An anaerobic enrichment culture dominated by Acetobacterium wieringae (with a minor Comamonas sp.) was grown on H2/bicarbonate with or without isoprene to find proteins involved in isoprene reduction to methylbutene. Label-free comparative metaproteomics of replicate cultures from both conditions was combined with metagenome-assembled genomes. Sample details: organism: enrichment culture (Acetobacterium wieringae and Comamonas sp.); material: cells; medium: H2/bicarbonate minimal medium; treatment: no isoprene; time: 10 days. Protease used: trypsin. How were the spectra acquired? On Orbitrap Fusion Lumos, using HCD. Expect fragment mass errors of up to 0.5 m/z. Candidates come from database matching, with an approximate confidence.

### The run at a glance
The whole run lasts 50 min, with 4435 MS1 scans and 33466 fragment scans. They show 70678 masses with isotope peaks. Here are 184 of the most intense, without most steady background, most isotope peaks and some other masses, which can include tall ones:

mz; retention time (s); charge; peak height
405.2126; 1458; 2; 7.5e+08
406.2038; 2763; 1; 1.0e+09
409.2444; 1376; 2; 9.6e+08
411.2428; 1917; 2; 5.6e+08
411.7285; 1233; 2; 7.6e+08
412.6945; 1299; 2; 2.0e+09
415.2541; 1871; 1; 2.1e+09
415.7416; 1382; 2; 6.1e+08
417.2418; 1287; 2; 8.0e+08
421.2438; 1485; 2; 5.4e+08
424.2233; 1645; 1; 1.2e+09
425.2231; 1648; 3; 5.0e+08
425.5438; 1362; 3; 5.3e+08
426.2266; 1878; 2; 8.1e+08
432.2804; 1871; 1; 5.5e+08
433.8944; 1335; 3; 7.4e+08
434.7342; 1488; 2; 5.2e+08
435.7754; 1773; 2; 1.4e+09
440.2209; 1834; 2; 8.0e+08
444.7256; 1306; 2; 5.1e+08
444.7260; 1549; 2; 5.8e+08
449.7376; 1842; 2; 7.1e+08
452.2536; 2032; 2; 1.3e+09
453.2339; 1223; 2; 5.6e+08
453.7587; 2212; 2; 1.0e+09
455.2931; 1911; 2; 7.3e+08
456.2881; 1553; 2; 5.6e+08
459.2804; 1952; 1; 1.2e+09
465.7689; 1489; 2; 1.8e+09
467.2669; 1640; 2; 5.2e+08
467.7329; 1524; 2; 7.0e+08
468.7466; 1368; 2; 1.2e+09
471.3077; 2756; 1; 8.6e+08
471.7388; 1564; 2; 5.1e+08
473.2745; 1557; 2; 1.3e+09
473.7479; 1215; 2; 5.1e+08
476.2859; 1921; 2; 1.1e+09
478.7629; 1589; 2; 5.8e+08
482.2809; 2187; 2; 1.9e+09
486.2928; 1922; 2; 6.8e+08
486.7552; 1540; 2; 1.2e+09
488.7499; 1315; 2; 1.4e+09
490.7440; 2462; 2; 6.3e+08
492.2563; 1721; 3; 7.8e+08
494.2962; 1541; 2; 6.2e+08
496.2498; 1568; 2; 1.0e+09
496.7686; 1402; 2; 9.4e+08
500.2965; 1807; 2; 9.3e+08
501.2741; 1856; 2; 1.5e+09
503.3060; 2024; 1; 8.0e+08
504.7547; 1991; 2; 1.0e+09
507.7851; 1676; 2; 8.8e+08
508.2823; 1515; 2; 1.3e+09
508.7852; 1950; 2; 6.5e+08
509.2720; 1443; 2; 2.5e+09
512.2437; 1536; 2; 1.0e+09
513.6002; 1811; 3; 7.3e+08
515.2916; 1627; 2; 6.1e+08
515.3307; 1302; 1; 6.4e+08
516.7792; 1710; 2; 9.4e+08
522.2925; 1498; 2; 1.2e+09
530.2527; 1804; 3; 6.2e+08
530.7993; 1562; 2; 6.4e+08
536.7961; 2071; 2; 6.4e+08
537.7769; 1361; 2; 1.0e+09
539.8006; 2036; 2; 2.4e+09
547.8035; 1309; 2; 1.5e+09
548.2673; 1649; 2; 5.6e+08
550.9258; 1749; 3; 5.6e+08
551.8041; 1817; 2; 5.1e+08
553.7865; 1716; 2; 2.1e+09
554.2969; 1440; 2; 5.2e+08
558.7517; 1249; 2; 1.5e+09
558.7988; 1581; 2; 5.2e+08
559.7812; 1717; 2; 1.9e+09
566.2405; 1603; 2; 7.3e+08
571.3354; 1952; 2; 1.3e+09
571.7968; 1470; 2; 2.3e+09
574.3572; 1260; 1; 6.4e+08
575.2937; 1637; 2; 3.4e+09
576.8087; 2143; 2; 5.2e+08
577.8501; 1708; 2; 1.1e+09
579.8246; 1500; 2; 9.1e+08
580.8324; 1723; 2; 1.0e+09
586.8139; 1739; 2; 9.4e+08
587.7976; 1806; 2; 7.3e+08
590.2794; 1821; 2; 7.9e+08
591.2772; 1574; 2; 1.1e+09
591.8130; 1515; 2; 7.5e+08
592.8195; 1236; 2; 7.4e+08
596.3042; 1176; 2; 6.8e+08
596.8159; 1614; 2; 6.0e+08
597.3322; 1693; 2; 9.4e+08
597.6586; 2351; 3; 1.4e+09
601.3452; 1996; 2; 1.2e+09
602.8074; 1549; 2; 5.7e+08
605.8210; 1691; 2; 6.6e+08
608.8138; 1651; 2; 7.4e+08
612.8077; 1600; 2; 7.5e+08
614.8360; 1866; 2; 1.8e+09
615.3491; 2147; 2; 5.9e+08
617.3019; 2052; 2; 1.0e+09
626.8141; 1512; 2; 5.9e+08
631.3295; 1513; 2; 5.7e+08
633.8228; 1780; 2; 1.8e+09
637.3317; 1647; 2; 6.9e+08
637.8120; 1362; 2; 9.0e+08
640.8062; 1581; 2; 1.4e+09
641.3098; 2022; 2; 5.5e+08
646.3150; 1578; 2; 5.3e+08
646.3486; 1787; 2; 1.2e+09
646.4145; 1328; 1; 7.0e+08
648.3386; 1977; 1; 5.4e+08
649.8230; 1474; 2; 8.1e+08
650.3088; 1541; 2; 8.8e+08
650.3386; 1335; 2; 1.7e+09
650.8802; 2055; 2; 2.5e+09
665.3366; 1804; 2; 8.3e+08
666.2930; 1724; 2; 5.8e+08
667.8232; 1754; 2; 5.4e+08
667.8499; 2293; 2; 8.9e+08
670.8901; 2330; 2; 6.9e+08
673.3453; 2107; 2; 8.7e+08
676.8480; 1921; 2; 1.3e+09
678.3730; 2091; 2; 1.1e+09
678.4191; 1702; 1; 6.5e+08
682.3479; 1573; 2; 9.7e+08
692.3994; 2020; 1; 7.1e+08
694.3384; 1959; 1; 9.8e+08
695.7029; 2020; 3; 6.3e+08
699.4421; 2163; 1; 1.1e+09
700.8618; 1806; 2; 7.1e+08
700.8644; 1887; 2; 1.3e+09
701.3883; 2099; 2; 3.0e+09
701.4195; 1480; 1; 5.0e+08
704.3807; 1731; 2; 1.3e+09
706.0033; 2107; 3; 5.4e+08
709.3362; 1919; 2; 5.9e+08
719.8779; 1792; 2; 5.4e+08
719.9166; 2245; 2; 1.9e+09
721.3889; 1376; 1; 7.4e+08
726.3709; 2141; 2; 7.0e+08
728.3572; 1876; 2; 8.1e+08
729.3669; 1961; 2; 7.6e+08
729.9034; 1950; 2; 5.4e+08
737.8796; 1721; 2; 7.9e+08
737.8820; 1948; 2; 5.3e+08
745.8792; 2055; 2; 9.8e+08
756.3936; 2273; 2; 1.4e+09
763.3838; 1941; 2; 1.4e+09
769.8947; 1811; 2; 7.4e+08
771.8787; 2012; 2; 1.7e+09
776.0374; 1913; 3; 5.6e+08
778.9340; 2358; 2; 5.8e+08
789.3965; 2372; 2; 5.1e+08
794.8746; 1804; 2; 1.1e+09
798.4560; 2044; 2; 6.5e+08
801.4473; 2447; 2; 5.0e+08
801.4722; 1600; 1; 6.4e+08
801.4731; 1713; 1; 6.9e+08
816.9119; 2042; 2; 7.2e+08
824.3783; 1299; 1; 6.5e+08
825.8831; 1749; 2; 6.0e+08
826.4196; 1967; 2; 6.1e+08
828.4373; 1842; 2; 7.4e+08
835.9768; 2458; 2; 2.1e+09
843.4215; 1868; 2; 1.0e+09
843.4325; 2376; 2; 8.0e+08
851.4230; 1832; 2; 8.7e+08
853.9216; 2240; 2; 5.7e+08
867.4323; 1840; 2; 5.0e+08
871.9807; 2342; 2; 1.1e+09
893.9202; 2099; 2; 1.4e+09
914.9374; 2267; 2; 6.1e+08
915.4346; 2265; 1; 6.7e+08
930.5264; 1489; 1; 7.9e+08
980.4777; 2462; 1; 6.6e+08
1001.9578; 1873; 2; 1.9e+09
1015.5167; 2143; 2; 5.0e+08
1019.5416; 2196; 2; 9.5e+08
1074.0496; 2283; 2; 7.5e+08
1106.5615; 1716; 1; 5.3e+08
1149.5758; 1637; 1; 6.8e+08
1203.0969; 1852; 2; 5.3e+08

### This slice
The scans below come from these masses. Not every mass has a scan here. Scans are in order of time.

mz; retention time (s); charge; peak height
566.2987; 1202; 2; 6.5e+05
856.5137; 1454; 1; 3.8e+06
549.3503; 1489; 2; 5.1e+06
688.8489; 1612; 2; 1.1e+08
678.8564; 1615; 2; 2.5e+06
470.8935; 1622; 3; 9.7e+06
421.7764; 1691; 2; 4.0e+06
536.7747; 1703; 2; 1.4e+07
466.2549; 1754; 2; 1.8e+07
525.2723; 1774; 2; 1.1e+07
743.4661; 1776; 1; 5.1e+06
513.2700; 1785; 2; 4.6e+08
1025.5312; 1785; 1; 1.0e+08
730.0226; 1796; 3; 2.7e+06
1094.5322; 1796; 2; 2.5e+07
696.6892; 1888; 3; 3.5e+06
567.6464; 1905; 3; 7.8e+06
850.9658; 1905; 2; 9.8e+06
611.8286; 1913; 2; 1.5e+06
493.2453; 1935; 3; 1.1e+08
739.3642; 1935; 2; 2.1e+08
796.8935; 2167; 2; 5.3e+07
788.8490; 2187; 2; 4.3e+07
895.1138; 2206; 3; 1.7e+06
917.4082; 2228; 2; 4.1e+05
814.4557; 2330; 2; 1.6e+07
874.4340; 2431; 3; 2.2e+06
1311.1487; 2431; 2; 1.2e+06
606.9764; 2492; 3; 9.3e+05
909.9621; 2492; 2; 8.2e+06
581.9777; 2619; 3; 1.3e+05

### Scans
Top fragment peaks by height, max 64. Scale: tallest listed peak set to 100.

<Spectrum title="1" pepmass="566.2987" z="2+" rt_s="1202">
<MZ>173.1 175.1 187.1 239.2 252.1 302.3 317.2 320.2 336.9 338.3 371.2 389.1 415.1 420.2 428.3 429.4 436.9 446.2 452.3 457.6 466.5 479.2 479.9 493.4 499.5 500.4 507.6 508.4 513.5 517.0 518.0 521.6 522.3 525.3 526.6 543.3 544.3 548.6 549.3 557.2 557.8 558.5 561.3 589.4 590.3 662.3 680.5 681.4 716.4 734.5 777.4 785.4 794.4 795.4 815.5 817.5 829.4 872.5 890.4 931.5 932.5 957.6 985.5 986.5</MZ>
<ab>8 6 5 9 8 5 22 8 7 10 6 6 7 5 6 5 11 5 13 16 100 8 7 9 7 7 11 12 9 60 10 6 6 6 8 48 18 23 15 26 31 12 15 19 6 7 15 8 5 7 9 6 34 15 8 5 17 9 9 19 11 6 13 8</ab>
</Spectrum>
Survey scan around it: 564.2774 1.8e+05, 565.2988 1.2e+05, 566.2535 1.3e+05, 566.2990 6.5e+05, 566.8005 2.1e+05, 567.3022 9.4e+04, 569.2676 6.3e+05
Sequence: VTHNHPEGLK (confidence 99%)
Assigned peaks: y8++ (466.5), y9++ (517.0), y5 (543.3), y7 (794.4), p-H2O++ (557.2), y3 (317.2), y8 (931.5), b5 (589.4), y5 isotope (544.3), y6 (680.5), y7 isotope (795.4), a5 (561.3), b9 (985.5), b4 (452.3), y8 isotope (932.5), b8++ (436.9), b3 (338.3), b9++ (493.4), y7-NH3 (777.4), b8 (872.5), b7 (815.5), a2 (173.1), b9 isotope (986.5), y6 isotope (681.4), b3-H2O (320.2), y6-H2O (662.3), b5 isotope (590.3), y4-H2O (428.3), y5-H2O (525.3), a9 (957.6), y4 (446.2)

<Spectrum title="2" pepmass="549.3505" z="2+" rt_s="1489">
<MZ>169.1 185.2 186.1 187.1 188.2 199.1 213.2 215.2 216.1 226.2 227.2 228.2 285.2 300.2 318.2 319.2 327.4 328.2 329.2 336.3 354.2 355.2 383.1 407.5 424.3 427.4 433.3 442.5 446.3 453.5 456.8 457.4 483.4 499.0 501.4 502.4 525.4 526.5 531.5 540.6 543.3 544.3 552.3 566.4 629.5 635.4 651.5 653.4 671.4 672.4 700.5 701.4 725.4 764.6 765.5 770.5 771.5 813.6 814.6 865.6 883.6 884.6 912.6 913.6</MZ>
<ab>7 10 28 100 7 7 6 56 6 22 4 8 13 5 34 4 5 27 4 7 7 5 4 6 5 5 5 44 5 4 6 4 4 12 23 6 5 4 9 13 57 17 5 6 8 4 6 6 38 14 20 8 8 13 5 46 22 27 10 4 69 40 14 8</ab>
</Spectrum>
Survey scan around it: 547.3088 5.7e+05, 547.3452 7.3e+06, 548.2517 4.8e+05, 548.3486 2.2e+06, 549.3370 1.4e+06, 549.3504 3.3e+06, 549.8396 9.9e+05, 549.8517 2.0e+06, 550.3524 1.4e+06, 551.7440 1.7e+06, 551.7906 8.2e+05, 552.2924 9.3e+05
Sequence: TIIVKPKPTT (confidence 99%)
Assigned peaks: a2 (187.1), y8 (883.6), y5 (543.3), b2 (215.2), y7 (770.5), y8++ (442.5), y8 isotope (884.6), y6 (671.4), y3 (318.2), b3 (328.2), y7 isotope (771.5), y5 isotope (544.3), y6 isotope (672.4), p-H2O++ (540.6), y9++ (499.0), y6++ (336.3), y6-H2O (653.4), b4 (427.4), y4 (446.3), y5-H2O (525.4), b6-NH3 (635.4), y8-H2O (865.6)

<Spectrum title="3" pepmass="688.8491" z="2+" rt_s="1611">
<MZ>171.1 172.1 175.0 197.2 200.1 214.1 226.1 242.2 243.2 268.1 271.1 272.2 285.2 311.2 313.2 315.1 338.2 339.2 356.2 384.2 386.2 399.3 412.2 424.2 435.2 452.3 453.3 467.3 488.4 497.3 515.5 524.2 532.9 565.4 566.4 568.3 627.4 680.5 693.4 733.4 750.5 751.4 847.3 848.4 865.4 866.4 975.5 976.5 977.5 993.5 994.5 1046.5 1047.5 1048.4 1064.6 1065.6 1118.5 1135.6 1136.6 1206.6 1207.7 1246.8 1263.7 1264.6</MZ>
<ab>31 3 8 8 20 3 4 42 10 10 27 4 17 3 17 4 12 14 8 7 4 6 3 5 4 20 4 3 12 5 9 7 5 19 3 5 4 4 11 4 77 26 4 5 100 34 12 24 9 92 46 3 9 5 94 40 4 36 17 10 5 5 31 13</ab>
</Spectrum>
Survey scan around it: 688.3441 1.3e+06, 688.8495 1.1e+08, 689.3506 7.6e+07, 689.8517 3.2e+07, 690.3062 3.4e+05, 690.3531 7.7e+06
Sequence: IGAAAQDGQLNYR (confidence 99%)
Assigned peaks: y7 (865.4), y9 (1064.6), y8 (993.5), y6 (750.5), y8 isotope (994.5), b3 (242.2), y9 isotope (1065.6), y10 (1135.6), y7 isotope (866.4), y12 (1263.7), b2 (171.1), y6 isotope (751.4), y8-NH3 (976.5), y3 (452.3), y4 (565.4), a4 (285.2), y10 isotope (1136.6), b4 (313.2), y12 isotope (1264.6), y2 (338.2), y8-H2O++ (488.4), y8-H2O (975.5), y5 (693.4), y11 (1206.6), y8-NH3 isotope (977.5), y9-NH3 (1047.5), a5 (356.2), y1 (175.0), b5 (384.2), y7-H2O++ (424.2), y10++ (568.3), y8++ (497.3), y9-NH3 isotope (1048.4), y9++ (532.9), y7-NH3 (848.4), y11 isotope (1207.7), y10-NH3 (1118.5), y6-NH3 (733.4), b7 (627.4), y3-NH3 (435.2), y3 isotope (453.3), y9-H2O (1046.5), a3 (214.1), y4 isotope (566.4)

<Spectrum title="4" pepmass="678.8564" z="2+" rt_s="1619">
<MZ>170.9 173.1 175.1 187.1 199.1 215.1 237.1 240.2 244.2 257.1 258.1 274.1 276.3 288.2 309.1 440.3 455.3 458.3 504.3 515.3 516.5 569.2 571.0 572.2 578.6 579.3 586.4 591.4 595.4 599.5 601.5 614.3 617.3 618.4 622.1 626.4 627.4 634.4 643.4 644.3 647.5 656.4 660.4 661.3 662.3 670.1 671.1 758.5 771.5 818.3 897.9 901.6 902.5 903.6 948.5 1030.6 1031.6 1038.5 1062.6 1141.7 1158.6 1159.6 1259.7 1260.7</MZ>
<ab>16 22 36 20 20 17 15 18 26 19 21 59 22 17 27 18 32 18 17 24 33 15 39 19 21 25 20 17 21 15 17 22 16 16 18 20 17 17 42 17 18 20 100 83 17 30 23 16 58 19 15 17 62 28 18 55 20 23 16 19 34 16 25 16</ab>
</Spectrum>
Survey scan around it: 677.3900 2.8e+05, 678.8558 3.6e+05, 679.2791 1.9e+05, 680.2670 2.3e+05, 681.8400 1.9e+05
Sequence: PTQQMQQGGIIR (confidence 99%)
Assigned peaks: y8 (902.5), y7 (771.5), y9 (1030.6), y6 (643.4), y1 (175.1), y10 (1158.6), b4 (455.3), p-H2O++ (670.1), y8 isotope (903.6), y11 (1259.7), y5 (515.3), y9 isotope (1031.6), b2 (199.1), b5 (586.4), y6-NH3 (626.4), y4-H2O (440.3), y4 (458.3), y6 isotope (644.3), y2 (288.2), y10 isotope (1159.6), y11 isotope (1260.7), b5-NH3 (569.2)

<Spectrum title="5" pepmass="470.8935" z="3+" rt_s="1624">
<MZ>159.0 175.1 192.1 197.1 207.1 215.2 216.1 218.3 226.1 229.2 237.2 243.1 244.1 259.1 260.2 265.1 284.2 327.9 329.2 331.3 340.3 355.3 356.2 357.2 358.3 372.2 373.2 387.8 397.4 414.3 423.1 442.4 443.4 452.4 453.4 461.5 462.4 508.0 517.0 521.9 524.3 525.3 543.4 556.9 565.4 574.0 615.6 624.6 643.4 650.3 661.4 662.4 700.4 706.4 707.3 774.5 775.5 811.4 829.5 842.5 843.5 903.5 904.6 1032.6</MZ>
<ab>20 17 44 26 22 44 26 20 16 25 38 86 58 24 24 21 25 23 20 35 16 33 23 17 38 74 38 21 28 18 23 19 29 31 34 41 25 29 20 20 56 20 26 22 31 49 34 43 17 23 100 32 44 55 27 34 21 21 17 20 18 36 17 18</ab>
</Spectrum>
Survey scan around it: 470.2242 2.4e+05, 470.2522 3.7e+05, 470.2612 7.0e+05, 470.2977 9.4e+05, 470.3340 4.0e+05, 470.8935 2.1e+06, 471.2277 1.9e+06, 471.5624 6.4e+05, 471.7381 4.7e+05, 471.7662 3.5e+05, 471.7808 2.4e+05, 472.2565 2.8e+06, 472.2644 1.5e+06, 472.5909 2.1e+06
Sequence: YTNEEIHTFTR (confidence 99%)
Assigned peaks: y5 (661.4), y4 (524.3), y9++ (574.0), y10++ (624.6), a2 (237.2), y7 (903.5), y5++ (331.3), y6 (774.5), y5 isotope (662.4), y7++ (452.4), y8-H2O++ (508.0), y7-H2O++ (443.4), b2 (265.1), y6++ (387.8), y6 isotope (775.5), y8++ (517.0), y4 isotope (525.3), y8 (1032.6), y5-H2O (643.4), y7 isotope (904.6), y1 (175.1)

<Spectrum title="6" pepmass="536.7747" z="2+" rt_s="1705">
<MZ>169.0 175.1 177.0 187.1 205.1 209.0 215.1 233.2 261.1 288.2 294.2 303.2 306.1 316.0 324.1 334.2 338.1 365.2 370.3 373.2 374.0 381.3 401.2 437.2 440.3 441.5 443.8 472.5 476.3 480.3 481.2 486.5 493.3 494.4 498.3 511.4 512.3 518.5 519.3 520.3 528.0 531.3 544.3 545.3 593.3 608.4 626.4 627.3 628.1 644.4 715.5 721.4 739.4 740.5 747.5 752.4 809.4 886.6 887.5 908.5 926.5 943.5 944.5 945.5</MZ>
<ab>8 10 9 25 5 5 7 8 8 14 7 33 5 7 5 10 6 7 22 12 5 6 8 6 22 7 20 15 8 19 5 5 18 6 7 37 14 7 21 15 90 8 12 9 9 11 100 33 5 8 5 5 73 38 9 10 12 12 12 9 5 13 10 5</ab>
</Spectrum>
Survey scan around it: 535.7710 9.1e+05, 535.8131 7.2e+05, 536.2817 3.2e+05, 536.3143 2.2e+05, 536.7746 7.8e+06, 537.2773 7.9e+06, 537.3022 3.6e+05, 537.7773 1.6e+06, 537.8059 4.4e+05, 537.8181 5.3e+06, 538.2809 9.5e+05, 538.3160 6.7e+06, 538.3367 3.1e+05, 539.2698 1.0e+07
Sequence: EGFLDAHGVK (confidence 99%)
Assigned peaks: y6 (626.4), p-H2O++ (528.0), y7 (739.4), y7 isotope (740.5), y5 (511.4), y6 isotope (627.3), y3 (303.2), b2 (187.1), y4 (440.3), y7++ (370.3), y8++ (443.8), y5-H2O (493.3), y9++ (472.5), y5 isotope (512.3), y9 (943.5), b8-H2O (809.4), y8 (886.6), b5-H2O (544.3), y6-H2O (608.4), b3 (334.2), b7-H2O (752.4), b9-H2O (908.5), b2-H2O (169.0), y4 isotope (441.5), y7-H2O (721.4), a3 (306.1)

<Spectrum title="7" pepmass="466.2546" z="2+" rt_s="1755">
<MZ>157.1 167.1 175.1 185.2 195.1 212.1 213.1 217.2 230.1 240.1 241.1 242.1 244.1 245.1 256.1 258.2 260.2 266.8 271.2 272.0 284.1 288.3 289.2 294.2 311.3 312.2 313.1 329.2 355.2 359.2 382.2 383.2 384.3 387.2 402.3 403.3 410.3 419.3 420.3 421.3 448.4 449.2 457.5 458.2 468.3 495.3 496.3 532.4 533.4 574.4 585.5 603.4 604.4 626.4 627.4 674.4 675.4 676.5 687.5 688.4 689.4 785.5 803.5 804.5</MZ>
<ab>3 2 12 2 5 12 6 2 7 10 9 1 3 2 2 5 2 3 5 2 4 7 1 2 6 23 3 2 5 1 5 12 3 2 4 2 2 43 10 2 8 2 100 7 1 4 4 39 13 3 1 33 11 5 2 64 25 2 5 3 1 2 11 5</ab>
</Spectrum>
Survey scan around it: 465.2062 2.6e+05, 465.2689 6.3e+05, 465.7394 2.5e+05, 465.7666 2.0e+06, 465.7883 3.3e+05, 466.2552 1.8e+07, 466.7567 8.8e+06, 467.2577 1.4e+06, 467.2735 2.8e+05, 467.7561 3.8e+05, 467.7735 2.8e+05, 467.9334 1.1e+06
Sequence: QEAAIMIR (confidence 99%)
Assigned peaks: p-H2O++ (457.5), y6 (674.4), y3 (419.3), y4 (532.4), y5 (603.4), y6 isotope (675.4), b3-NH3 (312.2), y4 isotope (533.4), y1 (175.1), b4-NH3 (383.2), y5 isotope (604.4), y7 (803.5), b2-H2O (240.1), y3 isotope (420.3), a2 (230.1), y2 (288.3), b3-H2O (311.3), b2 (258.2), b4-H2O (382.2), y7 isotope (804.5), y2-NH3 (271.2), b6-H2O (626.4), b5-H2O (495.3), b4-NH3 isotope (384.3), y4++ (266.8), y1-H2O (157.1), b3 (329.2)

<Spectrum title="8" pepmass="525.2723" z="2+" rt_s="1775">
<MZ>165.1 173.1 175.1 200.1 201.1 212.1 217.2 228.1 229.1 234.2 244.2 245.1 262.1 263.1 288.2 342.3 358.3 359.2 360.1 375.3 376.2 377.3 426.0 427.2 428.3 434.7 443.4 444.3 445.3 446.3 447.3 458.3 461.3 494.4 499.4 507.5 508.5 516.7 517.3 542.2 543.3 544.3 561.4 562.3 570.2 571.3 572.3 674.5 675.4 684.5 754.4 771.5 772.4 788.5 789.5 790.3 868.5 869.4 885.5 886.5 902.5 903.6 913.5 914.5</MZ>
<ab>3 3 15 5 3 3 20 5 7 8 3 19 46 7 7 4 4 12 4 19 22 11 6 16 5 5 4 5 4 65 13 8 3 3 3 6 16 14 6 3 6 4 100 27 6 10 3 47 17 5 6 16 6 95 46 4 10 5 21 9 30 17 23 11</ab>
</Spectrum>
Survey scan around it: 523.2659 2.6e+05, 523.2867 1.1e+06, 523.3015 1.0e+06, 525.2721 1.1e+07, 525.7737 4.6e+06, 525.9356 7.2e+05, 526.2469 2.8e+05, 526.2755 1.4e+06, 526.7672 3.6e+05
Sequence: FNNLDASLR (confidence 99%)
Assigned peaks: y5 (561.4), y7 (788.5), y4 (446.3), y6 (674.5), b2 (262.1), y7 isotope (789.5), y8 (902.5), y5 isotope (562.3), b3 (376.2), y8-NH3 (885.5), b2-NH3 (245.1), y3 (375.3), y8 isotope (903.6), y7-NH3 (771.5), y1 (175.1), y4 isotope (447.3), b3-NH3 (359.2), y8-NH3 isotope (886.5), a2 (234.2), y2 (288.2), y7-NH3 isotope (772.4), y5-H2O (543.3), b3-NH3 isotope (360.1), b2-H2O (244.2), a4 (461.3)

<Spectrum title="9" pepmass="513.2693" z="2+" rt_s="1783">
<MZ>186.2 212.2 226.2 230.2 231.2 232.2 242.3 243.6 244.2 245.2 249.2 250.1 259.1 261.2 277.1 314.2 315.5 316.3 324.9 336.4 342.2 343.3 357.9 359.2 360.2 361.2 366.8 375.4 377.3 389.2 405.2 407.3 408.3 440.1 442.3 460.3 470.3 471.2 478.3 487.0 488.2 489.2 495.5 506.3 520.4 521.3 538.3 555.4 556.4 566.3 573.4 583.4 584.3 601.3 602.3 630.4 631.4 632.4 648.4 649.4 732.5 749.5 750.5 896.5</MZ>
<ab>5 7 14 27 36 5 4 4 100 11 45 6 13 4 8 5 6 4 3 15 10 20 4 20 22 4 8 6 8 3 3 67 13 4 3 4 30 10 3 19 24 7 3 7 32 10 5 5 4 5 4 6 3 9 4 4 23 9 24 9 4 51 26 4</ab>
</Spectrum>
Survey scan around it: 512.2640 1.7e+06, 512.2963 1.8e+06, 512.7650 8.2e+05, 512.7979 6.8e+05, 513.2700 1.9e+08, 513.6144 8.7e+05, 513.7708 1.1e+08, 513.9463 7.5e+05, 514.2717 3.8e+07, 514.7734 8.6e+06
Sequence: EFTQIYPK (confidence 99%)
Assigned peaks: y2 (244.2), y3 (407.3), y6 (749.5), a2 (249.2), y4 (520.4), y6 isotope (750.5), b4-H2O (488.2), y5 (648.4), y5-NH3 (631.4), b3-H2O (360.2), y2-H2O (226.2), y3 isotope (408.3), b2-H2O (259.1), y4 isotope (521.3), b5-H2O (601.3), y5-NH3 isotope (632.4), y5 isotope (649.4), b2 (277.1), b4 (506.3), y6++ (375.4), y5-H2O (630.4), y6-NH3 (732.5), y7 (896.5), y3-H2O (389.2), y5++ (324.9)

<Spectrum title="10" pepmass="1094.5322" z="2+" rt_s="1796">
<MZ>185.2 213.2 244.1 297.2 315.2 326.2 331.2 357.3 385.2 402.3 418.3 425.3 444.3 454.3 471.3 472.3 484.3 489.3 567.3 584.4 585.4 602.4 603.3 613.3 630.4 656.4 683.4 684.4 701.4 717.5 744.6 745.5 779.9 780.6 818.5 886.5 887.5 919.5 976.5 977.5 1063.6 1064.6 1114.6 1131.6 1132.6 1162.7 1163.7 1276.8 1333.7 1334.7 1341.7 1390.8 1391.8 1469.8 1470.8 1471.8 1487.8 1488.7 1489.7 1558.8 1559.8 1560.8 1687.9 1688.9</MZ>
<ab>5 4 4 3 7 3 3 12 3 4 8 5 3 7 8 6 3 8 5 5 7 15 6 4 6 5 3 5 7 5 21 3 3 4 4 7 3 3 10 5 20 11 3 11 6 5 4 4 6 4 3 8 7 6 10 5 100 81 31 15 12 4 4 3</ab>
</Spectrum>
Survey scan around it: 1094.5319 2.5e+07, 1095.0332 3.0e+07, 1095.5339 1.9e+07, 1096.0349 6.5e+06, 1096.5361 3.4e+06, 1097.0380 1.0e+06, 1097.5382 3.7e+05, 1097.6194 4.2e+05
Sequence: LVSSNEAPGGNVSGTTDMNPIK (confidence 99%)
Assigned peaks: y15 (1487.8), y15 isotope (1488.7), y15++ (744.6), y10 (1063.6), y16 (1558.8), y5 (602.4), y16 isotope (1559.8), y3 (357.3), y10 isotope (1064.6), y9 (976.5), y15-NH3 (1470.8), y4 (471.3), y14 (1390.8), y5-NH3 (585.4), y4-NH3 (454.3), y14 isotope (1391.8), b7 (701.4), y15-H2O (1469.8), b6 (630.4), y5 isotope (603.3), y13 (1333.7), y11 (1162.7), b7-NH3 (684.4), a2 (185.2), y9 isotope (977.5), b16 (1471.8), y6 (717.5), y5-H2O (584.4), b2 (213.2), y7 (818.5), y12 (1276.8), y11 isotope (1163.7), b6-NH3 (613.3), y17 (1687.9), y13 isotope (1334.7), y16++ (779.9), y17 isotope (1688.9), y8 (919.5), b7-H2O (683.4), b5-NH3 (484.3)

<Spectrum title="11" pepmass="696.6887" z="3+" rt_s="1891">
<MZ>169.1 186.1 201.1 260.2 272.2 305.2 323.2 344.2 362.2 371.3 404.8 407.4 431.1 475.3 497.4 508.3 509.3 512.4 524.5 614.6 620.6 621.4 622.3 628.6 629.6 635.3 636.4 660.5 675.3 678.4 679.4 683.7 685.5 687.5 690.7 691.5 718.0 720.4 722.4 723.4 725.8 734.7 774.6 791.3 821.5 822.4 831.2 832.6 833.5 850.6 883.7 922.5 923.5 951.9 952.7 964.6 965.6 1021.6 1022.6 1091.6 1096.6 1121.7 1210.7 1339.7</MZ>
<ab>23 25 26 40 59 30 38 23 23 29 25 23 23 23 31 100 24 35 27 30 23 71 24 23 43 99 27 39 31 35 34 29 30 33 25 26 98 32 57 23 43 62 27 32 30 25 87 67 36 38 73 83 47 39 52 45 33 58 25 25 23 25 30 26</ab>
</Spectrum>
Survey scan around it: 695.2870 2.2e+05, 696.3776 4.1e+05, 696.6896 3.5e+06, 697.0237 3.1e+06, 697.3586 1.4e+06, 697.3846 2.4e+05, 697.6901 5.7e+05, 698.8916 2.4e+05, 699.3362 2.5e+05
Sequence: GQHGQIKEDMNQTITFLK (confidence 99%)
Assigned peaks: y4 (508.3), y16+++ (635.3), y15++ (883.7), y5 or b6 (621.4), y12++ or b13++ (734.7), y6 (722.4), y8 (964.6), y2 (260.2), y16++ (951.9), b3 (323.2), y7 (850.6), y8 isotope (965.6), y13++ or b14++ (791.3), b9++ (497.4), b3-H2O (305.2), y10 (1210.7), b12++ (683.7), y11 (1339.7), p-H2O+++ (690.7), b2 (186.1), y4 isotope (509.3), y6 isotope (723.4), b4-H2O (362.2), b2-NH3 (169.1), y3 (407.4)

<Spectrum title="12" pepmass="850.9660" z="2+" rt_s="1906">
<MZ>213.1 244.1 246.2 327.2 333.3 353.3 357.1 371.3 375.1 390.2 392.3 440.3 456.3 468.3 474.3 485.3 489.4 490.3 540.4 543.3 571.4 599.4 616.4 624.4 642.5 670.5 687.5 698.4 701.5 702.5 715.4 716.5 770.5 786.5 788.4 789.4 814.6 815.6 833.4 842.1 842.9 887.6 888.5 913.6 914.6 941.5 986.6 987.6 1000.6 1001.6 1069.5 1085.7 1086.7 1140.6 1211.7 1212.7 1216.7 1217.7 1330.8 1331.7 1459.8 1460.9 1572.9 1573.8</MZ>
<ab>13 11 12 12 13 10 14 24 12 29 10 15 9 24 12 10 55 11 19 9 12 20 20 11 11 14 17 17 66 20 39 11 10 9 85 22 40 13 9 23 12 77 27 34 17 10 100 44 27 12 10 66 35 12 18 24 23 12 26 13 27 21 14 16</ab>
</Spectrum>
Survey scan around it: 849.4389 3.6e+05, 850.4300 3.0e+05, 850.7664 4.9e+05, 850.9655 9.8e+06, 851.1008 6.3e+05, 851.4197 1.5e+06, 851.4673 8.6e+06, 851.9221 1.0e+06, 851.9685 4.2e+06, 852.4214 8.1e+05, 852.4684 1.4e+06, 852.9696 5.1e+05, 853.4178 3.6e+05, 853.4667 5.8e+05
Sequence: KLENMVVVSPDVGSVK (confidence 99%)
Assigned peaks: y10 (986.6), y8 (788.4), y9 (887.6), y11 (1085.7), y7 (701.5), y5 (489.4), y10 isotope (987.6), b7 (814.6), b6 (715.4), y11 isotope (1086.7), b8 (913.6), y4 (390.2), b9 (1000.6), y9 isotope (888.5), y14 (1459.8), y13 (1330.8), b3 (371.3), b11 (1212.7), b4-NH3 (468.3), p-H2O++ (842.1), y12 (1216.7), y8 isotope (789.4), y14 isotope (1460.9), y7 isotope (702.5), b5-NH3 (599.4), b5 (616.4), a6 (687.5), b6-NH3 (698.4), b8 isotope (914.6), y15 isotope (1573.8), y15 (1572.9), y13 isotope (1331.7), b7 isotope (815.6), y3 (333.3), b9 isotope (1001.6), y12 isotope (1217.7), y2 (246.2), b6 isotope (716.5), y5 isotope (490.3), b4 (485.3), b3-H2O (353.3), y8-H2O (770.5), a7 (786.5), y11++ (543.3)

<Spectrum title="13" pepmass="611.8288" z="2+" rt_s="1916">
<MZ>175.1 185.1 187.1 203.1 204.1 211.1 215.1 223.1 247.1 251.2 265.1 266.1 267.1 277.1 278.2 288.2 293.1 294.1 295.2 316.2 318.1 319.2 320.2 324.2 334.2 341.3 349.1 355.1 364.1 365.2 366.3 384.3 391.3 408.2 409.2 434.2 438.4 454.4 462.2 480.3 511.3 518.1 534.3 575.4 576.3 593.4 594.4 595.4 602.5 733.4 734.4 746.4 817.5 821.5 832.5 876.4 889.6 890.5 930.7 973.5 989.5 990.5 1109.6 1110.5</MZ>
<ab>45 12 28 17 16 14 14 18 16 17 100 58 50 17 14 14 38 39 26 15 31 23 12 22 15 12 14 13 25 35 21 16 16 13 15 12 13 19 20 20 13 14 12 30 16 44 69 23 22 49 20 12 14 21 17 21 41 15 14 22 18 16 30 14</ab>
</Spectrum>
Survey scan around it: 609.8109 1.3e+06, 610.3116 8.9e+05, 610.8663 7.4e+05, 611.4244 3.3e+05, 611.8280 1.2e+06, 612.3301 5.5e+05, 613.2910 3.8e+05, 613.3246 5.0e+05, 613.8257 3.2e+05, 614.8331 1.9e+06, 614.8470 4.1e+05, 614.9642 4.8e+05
Sequence: IGYGVGTPSMIK (confidence 65%); or something unlisted (confidence 35%)
Assigned peaks: y7 (733.4), y9 (889.6), y11 (1109.6), y5 (575.4), y7 isotope (734.4), a5 (462.2), y8 or b9 (832.5), y3 or b4 (391.3), b3-H2O (316.2), b3 (334.2), y9 isotope (890.5), y11 isotope (1110.5)

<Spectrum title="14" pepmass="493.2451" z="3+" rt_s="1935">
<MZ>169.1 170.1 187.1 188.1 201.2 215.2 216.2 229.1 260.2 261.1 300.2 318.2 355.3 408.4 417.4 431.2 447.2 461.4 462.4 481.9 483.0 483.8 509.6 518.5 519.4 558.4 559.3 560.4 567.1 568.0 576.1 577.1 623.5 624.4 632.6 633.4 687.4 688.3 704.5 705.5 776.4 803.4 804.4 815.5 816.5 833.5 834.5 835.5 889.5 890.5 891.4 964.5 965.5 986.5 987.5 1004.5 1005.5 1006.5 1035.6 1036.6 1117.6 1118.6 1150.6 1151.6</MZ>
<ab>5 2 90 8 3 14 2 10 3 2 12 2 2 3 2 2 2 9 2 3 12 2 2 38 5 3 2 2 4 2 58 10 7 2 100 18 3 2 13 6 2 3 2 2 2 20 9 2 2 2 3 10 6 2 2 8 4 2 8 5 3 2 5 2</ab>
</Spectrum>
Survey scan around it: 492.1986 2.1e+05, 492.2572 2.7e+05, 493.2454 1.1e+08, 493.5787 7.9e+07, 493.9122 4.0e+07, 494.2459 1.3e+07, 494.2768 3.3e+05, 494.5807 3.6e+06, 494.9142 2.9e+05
Sequence: DVLDAMEKDSNIK (confidence 99%)
Assigned peaks: y11++ (632.6), a2 (187.1), y10++ (576.1), y9++ (518.5), y7 (833.5), b2 (215.2), y6 (704.5), y8++ (483.0), a3 (300.2), y8 (964.5), y7 isotope (834.5), y4 (461.4), y9 (1035.6), y11-H2O++ (623.5), y6 isotope (705.5), y8 isotope (965.5), y9 isotope (1036.6), y10 (1150.6), y5-H2O (558.4), y7-H2O++ (408.4), y2 (260.2), y7-H2O (815.5), y10 isotope (1151.6), y7++ (417.4), y4 isotope (462.4), y5-H2O isotope (559.3)

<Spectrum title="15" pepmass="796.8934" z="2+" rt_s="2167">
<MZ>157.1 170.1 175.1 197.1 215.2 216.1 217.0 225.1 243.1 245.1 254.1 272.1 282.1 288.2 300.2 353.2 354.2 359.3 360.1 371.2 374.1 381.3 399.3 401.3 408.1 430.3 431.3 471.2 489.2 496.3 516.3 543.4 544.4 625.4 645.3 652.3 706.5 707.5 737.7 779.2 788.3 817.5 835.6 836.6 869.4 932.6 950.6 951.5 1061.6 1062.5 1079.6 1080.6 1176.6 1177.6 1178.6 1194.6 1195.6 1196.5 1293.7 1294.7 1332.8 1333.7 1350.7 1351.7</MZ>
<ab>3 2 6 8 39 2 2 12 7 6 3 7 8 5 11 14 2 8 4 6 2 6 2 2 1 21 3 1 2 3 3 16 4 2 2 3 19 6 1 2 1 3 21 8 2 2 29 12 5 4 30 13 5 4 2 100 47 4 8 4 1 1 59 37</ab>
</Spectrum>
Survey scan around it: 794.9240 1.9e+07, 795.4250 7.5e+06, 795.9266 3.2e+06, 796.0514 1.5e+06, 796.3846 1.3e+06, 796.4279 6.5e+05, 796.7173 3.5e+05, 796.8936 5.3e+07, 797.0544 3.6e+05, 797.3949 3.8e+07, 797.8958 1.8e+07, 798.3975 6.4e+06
Sequence: EIGVDEDEYIAALR (confidence 99%)
Assigned peaks: y10 (1194.6), y12 (1350.7), y10 isotope (1195.6), a2 (215.2), y12 isotope (1351.7), y9 (1079.6), y8 (950.6), y7 (835.6), y4 (430.3), y6 (706.5), y5 (543.4), y9 isotope (1080.6), y8 isotope (951.5), b2-H2O (225.1), b3 (300.2), b3-H2O (282.1), y7 isotope (836.6), y3 (359.3), y11 (1293.7), a3 (272.1), b2 (243.1), y1 (175.1), a4 (371.2), b4-H2O (381.3), y6 isotope (707.5), y9-H2O (1061.6), y10-H2O (1176.6), y2 (288.2), y11 isotope (1294.7), y5 isotope (544.4), y4 isotope (431.3), b5-H2O (496.3), y7-H2O (817.5), b4 (399.3), b8-H2O (869.4), y8-H2O (932.6)

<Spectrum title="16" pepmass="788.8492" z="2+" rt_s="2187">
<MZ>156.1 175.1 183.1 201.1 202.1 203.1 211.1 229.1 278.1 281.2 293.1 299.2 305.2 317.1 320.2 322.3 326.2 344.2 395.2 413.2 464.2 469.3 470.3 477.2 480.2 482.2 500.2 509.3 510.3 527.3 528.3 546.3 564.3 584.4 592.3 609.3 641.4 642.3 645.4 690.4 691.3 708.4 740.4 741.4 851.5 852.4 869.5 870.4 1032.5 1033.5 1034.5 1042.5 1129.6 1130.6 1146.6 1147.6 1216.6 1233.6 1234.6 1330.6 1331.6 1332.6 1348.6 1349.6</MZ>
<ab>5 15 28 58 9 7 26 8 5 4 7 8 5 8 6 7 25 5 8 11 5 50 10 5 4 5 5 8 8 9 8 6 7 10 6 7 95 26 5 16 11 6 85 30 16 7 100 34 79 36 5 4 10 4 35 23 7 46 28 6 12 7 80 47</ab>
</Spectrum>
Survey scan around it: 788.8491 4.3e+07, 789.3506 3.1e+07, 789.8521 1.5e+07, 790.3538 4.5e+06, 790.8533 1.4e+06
Sequence: EVDSNYEVGDFFR (confidence 99%)
Assigned peaks: y7 (869.5), y5 (641.4), y6 (740.4), y11 (1348.6), y8 (1032.5), a2 (201.1), y3 (469.3), y11 isotope (1349.6), y10 (1233.6), y8 isotope (1033.5), y9 (1146.6), y7 isotope (870.4), y6 isotope (741.4), y10 isotope (1234.6), b2-H2O (211.1), y5 isotope (642.3), b3-H2O (326.2), y9 isotope (1147.6), b6-H2O (690.4), y7-H2O (851.5), y1 (175.1), y11-NH3 (1331.6), b4-H2O (413.2), y4 (584.4), y3 isotope (470.3), y9-NH3 (1129.6), b5-H2O (527.3), b2 (229.1), y2 (322.3), y11-NH3 isotope (1332.6), y10-NH3 (1216.6), b6 (708.4), y11-H2O (1330.6), b3 (344.2), y2-NH3 (305.2), y9-NH3 isotope (1130.6)

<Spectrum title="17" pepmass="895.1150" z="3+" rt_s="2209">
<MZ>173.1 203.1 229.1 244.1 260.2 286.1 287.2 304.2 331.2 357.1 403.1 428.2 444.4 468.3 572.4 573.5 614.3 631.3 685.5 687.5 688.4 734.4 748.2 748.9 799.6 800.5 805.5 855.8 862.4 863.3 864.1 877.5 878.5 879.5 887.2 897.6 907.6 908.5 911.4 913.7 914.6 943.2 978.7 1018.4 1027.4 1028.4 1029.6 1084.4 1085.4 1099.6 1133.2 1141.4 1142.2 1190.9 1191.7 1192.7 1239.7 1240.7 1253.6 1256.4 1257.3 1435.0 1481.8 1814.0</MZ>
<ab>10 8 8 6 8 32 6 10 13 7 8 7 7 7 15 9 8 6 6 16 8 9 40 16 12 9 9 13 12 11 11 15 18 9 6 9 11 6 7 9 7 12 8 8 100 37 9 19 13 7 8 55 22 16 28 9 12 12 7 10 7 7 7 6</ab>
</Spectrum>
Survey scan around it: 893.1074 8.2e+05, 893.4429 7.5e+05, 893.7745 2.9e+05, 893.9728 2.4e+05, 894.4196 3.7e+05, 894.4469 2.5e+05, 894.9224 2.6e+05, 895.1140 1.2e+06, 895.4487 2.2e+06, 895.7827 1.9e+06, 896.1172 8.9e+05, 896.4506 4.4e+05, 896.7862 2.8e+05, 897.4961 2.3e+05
Sequence: ATMVNNPAASEYDKYDLIDGAIAIK (confidence 99%)
Assigned peaks: y19++ (1027.4), y21++ (1141.4), b3-H2O (286.1), y11 (1191.7), y20++ (1084.4), y7 (687.5), y22++ (1190.9), y6 (572.4), y3 (331.2), y14++ or b8 (799.6), y17++ (943.2), y16++ (907.6), y23++ (1256.4), b3 (304.2), b2 (173.1), y9 (913.7), y11 isotope (1192.7), y18++ (978.7), y7 isotope (688.4), y2 (260.2), b6-NH3 (614.3), b4 (403.1), y4 (444.4), y13 (1435.0), b6 (631.3), y16 (1814.0)

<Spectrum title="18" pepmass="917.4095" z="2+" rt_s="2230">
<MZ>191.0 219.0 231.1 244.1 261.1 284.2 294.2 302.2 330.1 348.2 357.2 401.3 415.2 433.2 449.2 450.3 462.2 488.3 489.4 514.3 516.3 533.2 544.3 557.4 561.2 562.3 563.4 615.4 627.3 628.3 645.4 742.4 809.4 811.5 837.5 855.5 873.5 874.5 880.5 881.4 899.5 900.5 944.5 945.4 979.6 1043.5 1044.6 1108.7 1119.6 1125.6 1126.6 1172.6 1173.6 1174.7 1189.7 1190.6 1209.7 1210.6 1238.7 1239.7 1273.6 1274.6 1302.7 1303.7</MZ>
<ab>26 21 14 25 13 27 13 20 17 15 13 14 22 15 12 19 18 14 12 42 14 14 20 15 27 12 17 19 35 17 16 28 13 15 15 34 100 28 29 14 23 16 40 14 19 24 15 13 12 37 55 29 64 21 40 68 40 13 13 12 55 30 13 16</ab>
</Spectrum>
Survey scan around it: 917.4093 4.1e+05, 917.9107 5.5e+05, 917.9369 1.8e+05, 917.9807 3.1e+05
Sequence: SMENVTEVAMDLGYM(+15.99)K (confidence 99%)
Assigned peaks: y7 (873.5), y11 (1273.6), y4 (514.3), y8 (944.5), y5 (627.3), y11 isotope (1274.6), y10 (1172.6), y7 isotope (874.5), y6 (742.4), b5 (561.2), a2 (191.0), y9 (1043.5), b2 (219.0), b5-NH3 (544.3), b4 (462.2), y5 isotope (628.3), b3-H2O (330.1), b12-NH3 (1303.7), y9 isotope (1044.6), b3 (348.2), y8 isotope (945.4), a5 (533.2), y2 (294.2), b5 isotope (562.3)

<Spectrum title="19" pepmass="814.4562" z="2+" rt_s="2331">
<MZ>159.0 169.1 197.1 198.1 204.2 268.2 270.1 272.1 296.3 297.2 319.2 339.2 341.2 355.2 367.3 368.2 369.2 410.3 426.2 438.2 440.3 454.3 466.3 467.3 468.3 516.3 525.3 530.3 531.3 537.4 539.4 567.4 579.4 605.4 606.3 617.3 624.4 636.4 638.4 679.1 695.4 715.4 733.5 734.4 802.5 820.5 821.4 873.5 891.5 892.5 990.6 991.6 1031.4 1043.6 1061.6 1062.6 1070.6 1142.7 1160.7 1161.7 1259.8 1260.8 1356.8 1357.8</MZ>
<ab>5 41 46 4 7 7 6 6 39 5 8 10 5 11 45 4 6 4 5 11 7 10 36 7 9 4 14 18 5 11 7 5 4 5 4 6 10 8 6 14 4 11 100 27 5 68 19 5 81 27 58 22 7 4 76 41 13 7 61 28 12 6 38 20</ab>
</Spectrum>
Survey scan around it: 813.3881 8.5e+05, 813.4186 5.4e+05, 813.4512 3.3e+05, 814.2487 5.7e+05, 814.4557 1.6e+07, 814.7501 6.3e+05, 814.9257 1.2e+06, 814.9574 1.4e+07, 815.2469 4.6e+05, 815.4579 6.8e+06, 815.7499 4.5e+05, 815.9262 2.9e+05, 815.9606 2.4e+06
Sequence: TGIPVVAVASPGLFDGK (confidence 99%)
Assigned peaks: y7 (733.5), y9 (891.5), y11 (1061.6), y8 (820.5), y12 (1160.7), y10 (990.6), y11 isotope (1062.6), y14 (1356.8), y4 (466.3), y12 isotope (1161.7), y7 isotope (734.4), y9 isotope (892.5), y10 isotope (991.6), y14 isotope (1357.8), y8 isotope (821.4), y14++ (679.1), y13 (1259.8), y7-H2O (715.4), b5 (468.3), y3 (319.2), y6 (636.4), y4 isotope (467.3), a6 (539.4), a5 (440.3), y2 (204.2), y12-H2O (1142.7), b7 (638.4), b4 (369.2), b3 (272.1), y13 isotope (1260.8), y8-H2O (802.5), y9-H2O (873.5), b6 (567.4), a4 (341.2), b2 (159.0), y11-H2O (1043.6), y5 (579.4)

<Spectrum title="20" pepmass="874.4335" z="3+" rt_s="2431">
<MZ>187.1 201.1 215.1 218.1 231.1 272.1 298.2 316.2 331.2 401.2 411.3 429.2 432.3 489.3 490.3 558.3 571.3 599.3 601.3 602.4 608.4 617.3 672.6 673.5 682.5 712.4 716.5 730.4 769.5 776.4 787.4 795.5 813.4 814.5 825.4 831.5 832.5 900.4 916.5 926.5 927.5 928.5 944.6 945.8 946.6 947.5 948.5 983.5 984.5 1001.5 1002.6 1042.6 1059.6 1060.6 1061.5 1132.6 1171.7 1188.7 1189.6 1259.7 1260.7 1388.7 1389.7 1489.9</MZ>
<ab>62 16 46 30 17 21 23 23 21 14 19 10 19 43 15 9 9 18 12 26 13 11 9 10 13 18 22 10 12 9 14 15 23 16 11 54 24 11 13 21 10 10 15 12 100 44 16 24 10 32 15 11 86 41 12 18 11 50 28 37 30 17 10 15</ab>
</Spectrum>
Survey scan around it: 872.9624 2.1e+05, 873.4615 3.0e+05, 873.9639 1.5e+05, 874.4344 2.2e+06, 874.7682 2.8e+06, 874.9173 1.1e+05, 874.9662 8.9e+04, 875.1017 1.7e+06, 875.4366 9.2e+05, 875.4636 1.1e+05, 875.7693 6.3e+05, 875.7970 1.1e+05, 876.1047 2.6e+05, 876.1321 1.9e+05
Sequence: TLTIEDTGIGMTEAELDDNLGTIAK (confidence 99%)
Assigned peaks: y9 (946.6), y10 (1059.6), a2 (187.1), y8 (831.5), y11 (1188.7), b2 (215.1), y9 isotope (947.5), y5 (489.3), y10 isotope (1060.6), y12 (1259.7), b10 (1001.5), y2 (218.1), y11 isotope (1189.6), y6 (602.4), b10-H2O (983.5), y8 isotope (832.5), b3 (316.2), b3-H2O (298.2), y7 (716.5), b9-H2O (926.5), y3 (331.2), y4 (432.3), b4-H2O (411.3), b11 (1132.6), y13 (1388.7), y5 isotope (490.3), b10 isotope (1002.6), y14 (1489.9), b9 (944.6), b12-H2O++ (608.4), a9 (916.5), b12++ (617.3), y10-NH3 (1042.6), b10-H2O isotope (984.5), y13 isotope (1389.7), b6 (673.5), b9-H2O isotope (927.5), b4 (429.2), b5 (558.3)

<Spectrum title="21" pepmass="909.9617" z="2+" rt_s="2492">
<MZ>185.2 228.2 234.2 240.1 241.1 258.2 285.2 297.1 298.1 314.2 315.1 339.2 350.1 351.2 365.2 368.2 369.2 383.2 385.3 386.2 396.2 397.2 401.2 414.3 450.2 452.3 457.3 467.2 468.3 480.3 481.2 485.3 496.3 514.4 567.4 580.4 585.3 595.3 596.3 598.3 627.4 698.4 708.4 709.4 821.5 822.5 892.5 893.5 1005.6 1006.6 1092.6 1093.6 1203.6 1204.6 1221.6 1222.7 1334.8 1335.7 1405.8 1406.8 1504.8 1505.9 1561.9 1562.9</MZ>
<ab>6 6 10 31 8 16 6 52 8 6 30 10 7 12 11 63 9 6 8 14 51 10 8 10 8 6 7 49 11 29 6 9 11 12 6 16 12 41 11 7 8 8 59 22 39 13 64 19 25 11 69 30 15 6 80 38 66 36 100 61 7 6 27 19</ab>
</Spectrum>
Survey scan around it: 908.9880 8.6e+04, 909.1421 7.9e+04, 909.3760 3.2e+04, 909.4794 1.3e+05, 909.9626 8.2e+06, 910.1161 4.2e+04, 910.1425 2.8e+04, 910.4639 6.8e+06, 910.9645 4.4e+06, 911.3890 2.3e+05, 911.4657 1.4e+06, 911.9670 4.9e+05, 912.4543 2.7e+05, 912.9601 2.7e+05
Sequence: EQGVALESLAIIDDMSK (confidence 99%)
Assigned peaks: y13 (1405.8), y11 (1221.6), y10 (1092.6), y12 (1334.8), y8 (892.5), y13 isotope (1406.8), y6 (708.4), b3-H2O (297.1), b4-H2O (396.2), b5-H2O (467.2), y5 (595.3), y7 (821.5), y11 isotope (1222.7), y12 isotope (1335.7), b2-H2O (240.1), y10 isotope (1093.6), b3 (315.1), y4 (480.3), y15 (1561.9), y9 (1005.6), y8 isotope (893.5), y15 isotope (1562.9), b6-H2O (580.4), b2 (258.2), y11-H2O (1203.6), a4 (386.2), y7 isotope (822.5), y5 isotope (596.3), y9 isotope (1006.6), y3 (365.2), b4 (414.3), y2 (234.2), b5 (485.3), a5 (457.3), y14 (1504.8), b6 (598.3), y4 isotope (481.2), y14 isotope (1505.9)

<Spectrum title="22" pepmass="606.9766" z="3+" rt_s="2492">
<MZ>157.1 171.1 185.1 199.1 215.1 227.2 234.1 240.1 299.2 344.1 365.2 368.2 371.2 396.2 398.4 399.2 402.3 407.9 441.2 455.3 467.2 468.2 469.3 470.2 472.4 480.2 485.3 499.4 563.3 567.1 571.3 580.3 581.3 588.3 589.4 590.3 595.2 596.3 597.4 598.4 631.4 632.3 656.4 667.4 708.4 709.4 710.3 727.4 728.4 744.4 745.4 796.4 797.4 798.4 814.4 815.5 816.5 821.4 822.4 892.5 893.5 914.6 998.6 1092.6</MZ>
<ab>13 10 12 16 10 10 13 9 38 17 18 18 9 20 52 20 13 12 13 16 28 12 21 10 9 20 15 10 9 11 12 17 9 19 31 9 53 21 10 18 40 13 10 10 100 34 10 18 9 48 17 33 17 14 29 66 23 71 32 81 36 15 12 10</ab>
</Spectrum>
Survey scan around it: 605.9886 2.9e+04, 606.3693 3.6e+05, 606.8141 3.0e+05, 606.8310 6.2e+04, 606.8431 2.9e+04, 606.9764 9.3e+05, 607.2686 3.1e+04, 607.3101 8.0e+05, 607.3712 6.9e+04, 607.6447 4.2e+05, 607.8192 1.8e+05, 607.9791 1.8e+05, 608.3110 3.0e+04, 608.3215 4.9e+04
The same neutral mass as scan 21, in a different charge state and at about the same time. Recurring here: that scan's y2, y3, y4, y5, y6, y7, y8 and y10.
Sequence: EQGVALESLAIIDDMSK (confidence 99%)
Assigned peaks: y6 (708.4), y8 (892.5), y7 (821.4), y5 (595.2), y8 isotope (893.5), y6 isotope (709.4), b8-H2O (796.4), y7 isotope (822.4), b8 (814.4), b5-H2O (467.2), y5 isotope (596.3), b4-H2O (396.2), y4 (480.2), b7 (727.4), y3 (365.2), b6 (598.4), b6-H2O (580.3), b8-H2O isotope (797.4), b9-H2O++ (455.3), b5 (485.3), y2 (234.1), b8++ (407.9), b10 (998.6), y10 (1092.6), b2-H2O (240.1), b7 isotope (728.4)

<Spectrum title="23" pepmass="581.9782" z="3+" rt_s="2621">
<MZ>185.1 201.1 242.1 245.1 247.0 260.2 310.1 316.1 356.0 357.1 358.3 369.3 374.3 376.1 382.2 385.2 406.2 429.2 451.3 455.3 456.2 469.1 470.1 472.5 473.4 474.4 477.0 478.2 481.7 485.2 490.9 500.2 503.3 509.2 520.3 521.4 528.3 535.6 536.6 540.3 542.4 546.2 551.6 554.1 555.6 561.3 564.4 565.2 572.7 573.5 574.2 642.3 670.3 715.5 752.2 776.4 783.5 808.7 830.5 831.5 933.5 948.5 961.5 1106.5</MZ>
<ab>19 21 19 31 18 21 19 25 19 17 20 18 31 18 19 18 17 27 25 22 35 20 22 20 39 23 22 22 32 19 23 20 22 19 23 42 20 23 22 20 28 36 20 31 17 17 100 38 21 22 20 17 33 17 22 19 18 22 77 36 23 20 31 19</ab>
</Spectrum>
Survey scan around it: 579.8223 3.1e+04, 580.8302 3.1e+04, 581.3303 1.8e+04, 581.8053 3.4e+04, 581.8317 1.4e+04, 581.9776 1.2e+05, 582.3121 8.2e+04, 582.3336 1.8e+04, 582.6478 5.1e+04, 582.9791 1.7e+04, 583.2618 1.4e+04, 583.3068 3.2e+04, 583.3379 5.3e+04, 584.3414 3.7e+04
Sequence: LQIDEALMDELVNIK (confidence 99%)
Assigned peaks: y7 (830.5), y4 (473.4), y7 isotope (831.5), b6 (670.3), y8++ (481.7), y8 (961.5), y3 (374.3), y4-H2O (455.3), y13++ (752.2), y10++ (573.5), y2 (260.2), y6++ (358.3), b2 (242.1), b7 (783.5), a6 (642.3), y6 (715.5)

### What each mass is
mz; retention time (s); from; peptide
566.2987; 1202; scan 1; VTHNHPEGLK
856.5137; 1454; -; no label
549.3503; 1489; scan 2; TIIVKPKPTT
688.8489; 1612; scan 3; IGAAAQDGQLNYR
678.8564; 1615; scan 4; PTQQMQQGGIIR
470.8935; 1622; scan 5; YTNEEIHTFTR
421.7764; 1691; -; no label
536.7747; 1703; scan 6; EGFLDAHGVK
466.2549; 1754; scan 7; QEAAIMIR
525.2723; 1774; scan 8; FNNLDASLR
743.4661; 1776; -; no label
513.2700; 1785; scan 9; EFTQIYPK
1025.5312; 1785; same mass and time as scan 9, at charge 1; EFTQIYPK
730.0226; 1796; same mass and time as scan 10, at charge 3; LVSSNEAPGGNVSGTTDMNPIK
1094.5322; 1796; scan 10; LVSSNEAPGGNVSGTTDMNPIK
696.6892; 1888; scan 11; GQHGQIKEDMNQTITFLK
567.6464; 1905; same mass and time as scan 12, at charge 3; KLENMVVVSPDVGSVK
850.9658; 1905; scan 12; KLENMVVVSPDVGSVK
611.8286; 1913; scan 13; IGYGVGTPSMIK (uncertain)
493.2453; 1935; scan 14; DVLDAMEKDSNIK
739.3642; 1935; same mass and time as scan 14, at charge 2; DVLDAMEKDSNIK
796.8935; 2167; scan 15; EIGVDEDEYIAALR
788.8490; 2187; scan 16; EVDSNYEVGDFFR
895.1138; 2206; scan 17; ATMVNNPAASEYDKYDLIDGAIAIK
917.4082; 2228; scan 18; SMENVTEVAMDLGYM(+15.99)K
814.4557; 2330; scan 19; TGIPVVAVASPGLFDGK
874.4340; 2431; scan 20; TLTIEDTGIGMTEAELDDNLGTIAK
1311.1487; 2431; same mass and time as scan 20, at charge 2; TLTIEDTGIGMTEAELDDNLGTIAK
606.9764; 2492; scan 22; EQGVALESLAIIDDMSK
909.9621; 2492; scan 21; EQGVALESLAIIDDMSK
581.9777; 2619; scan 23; LQIDEALMDELVNIK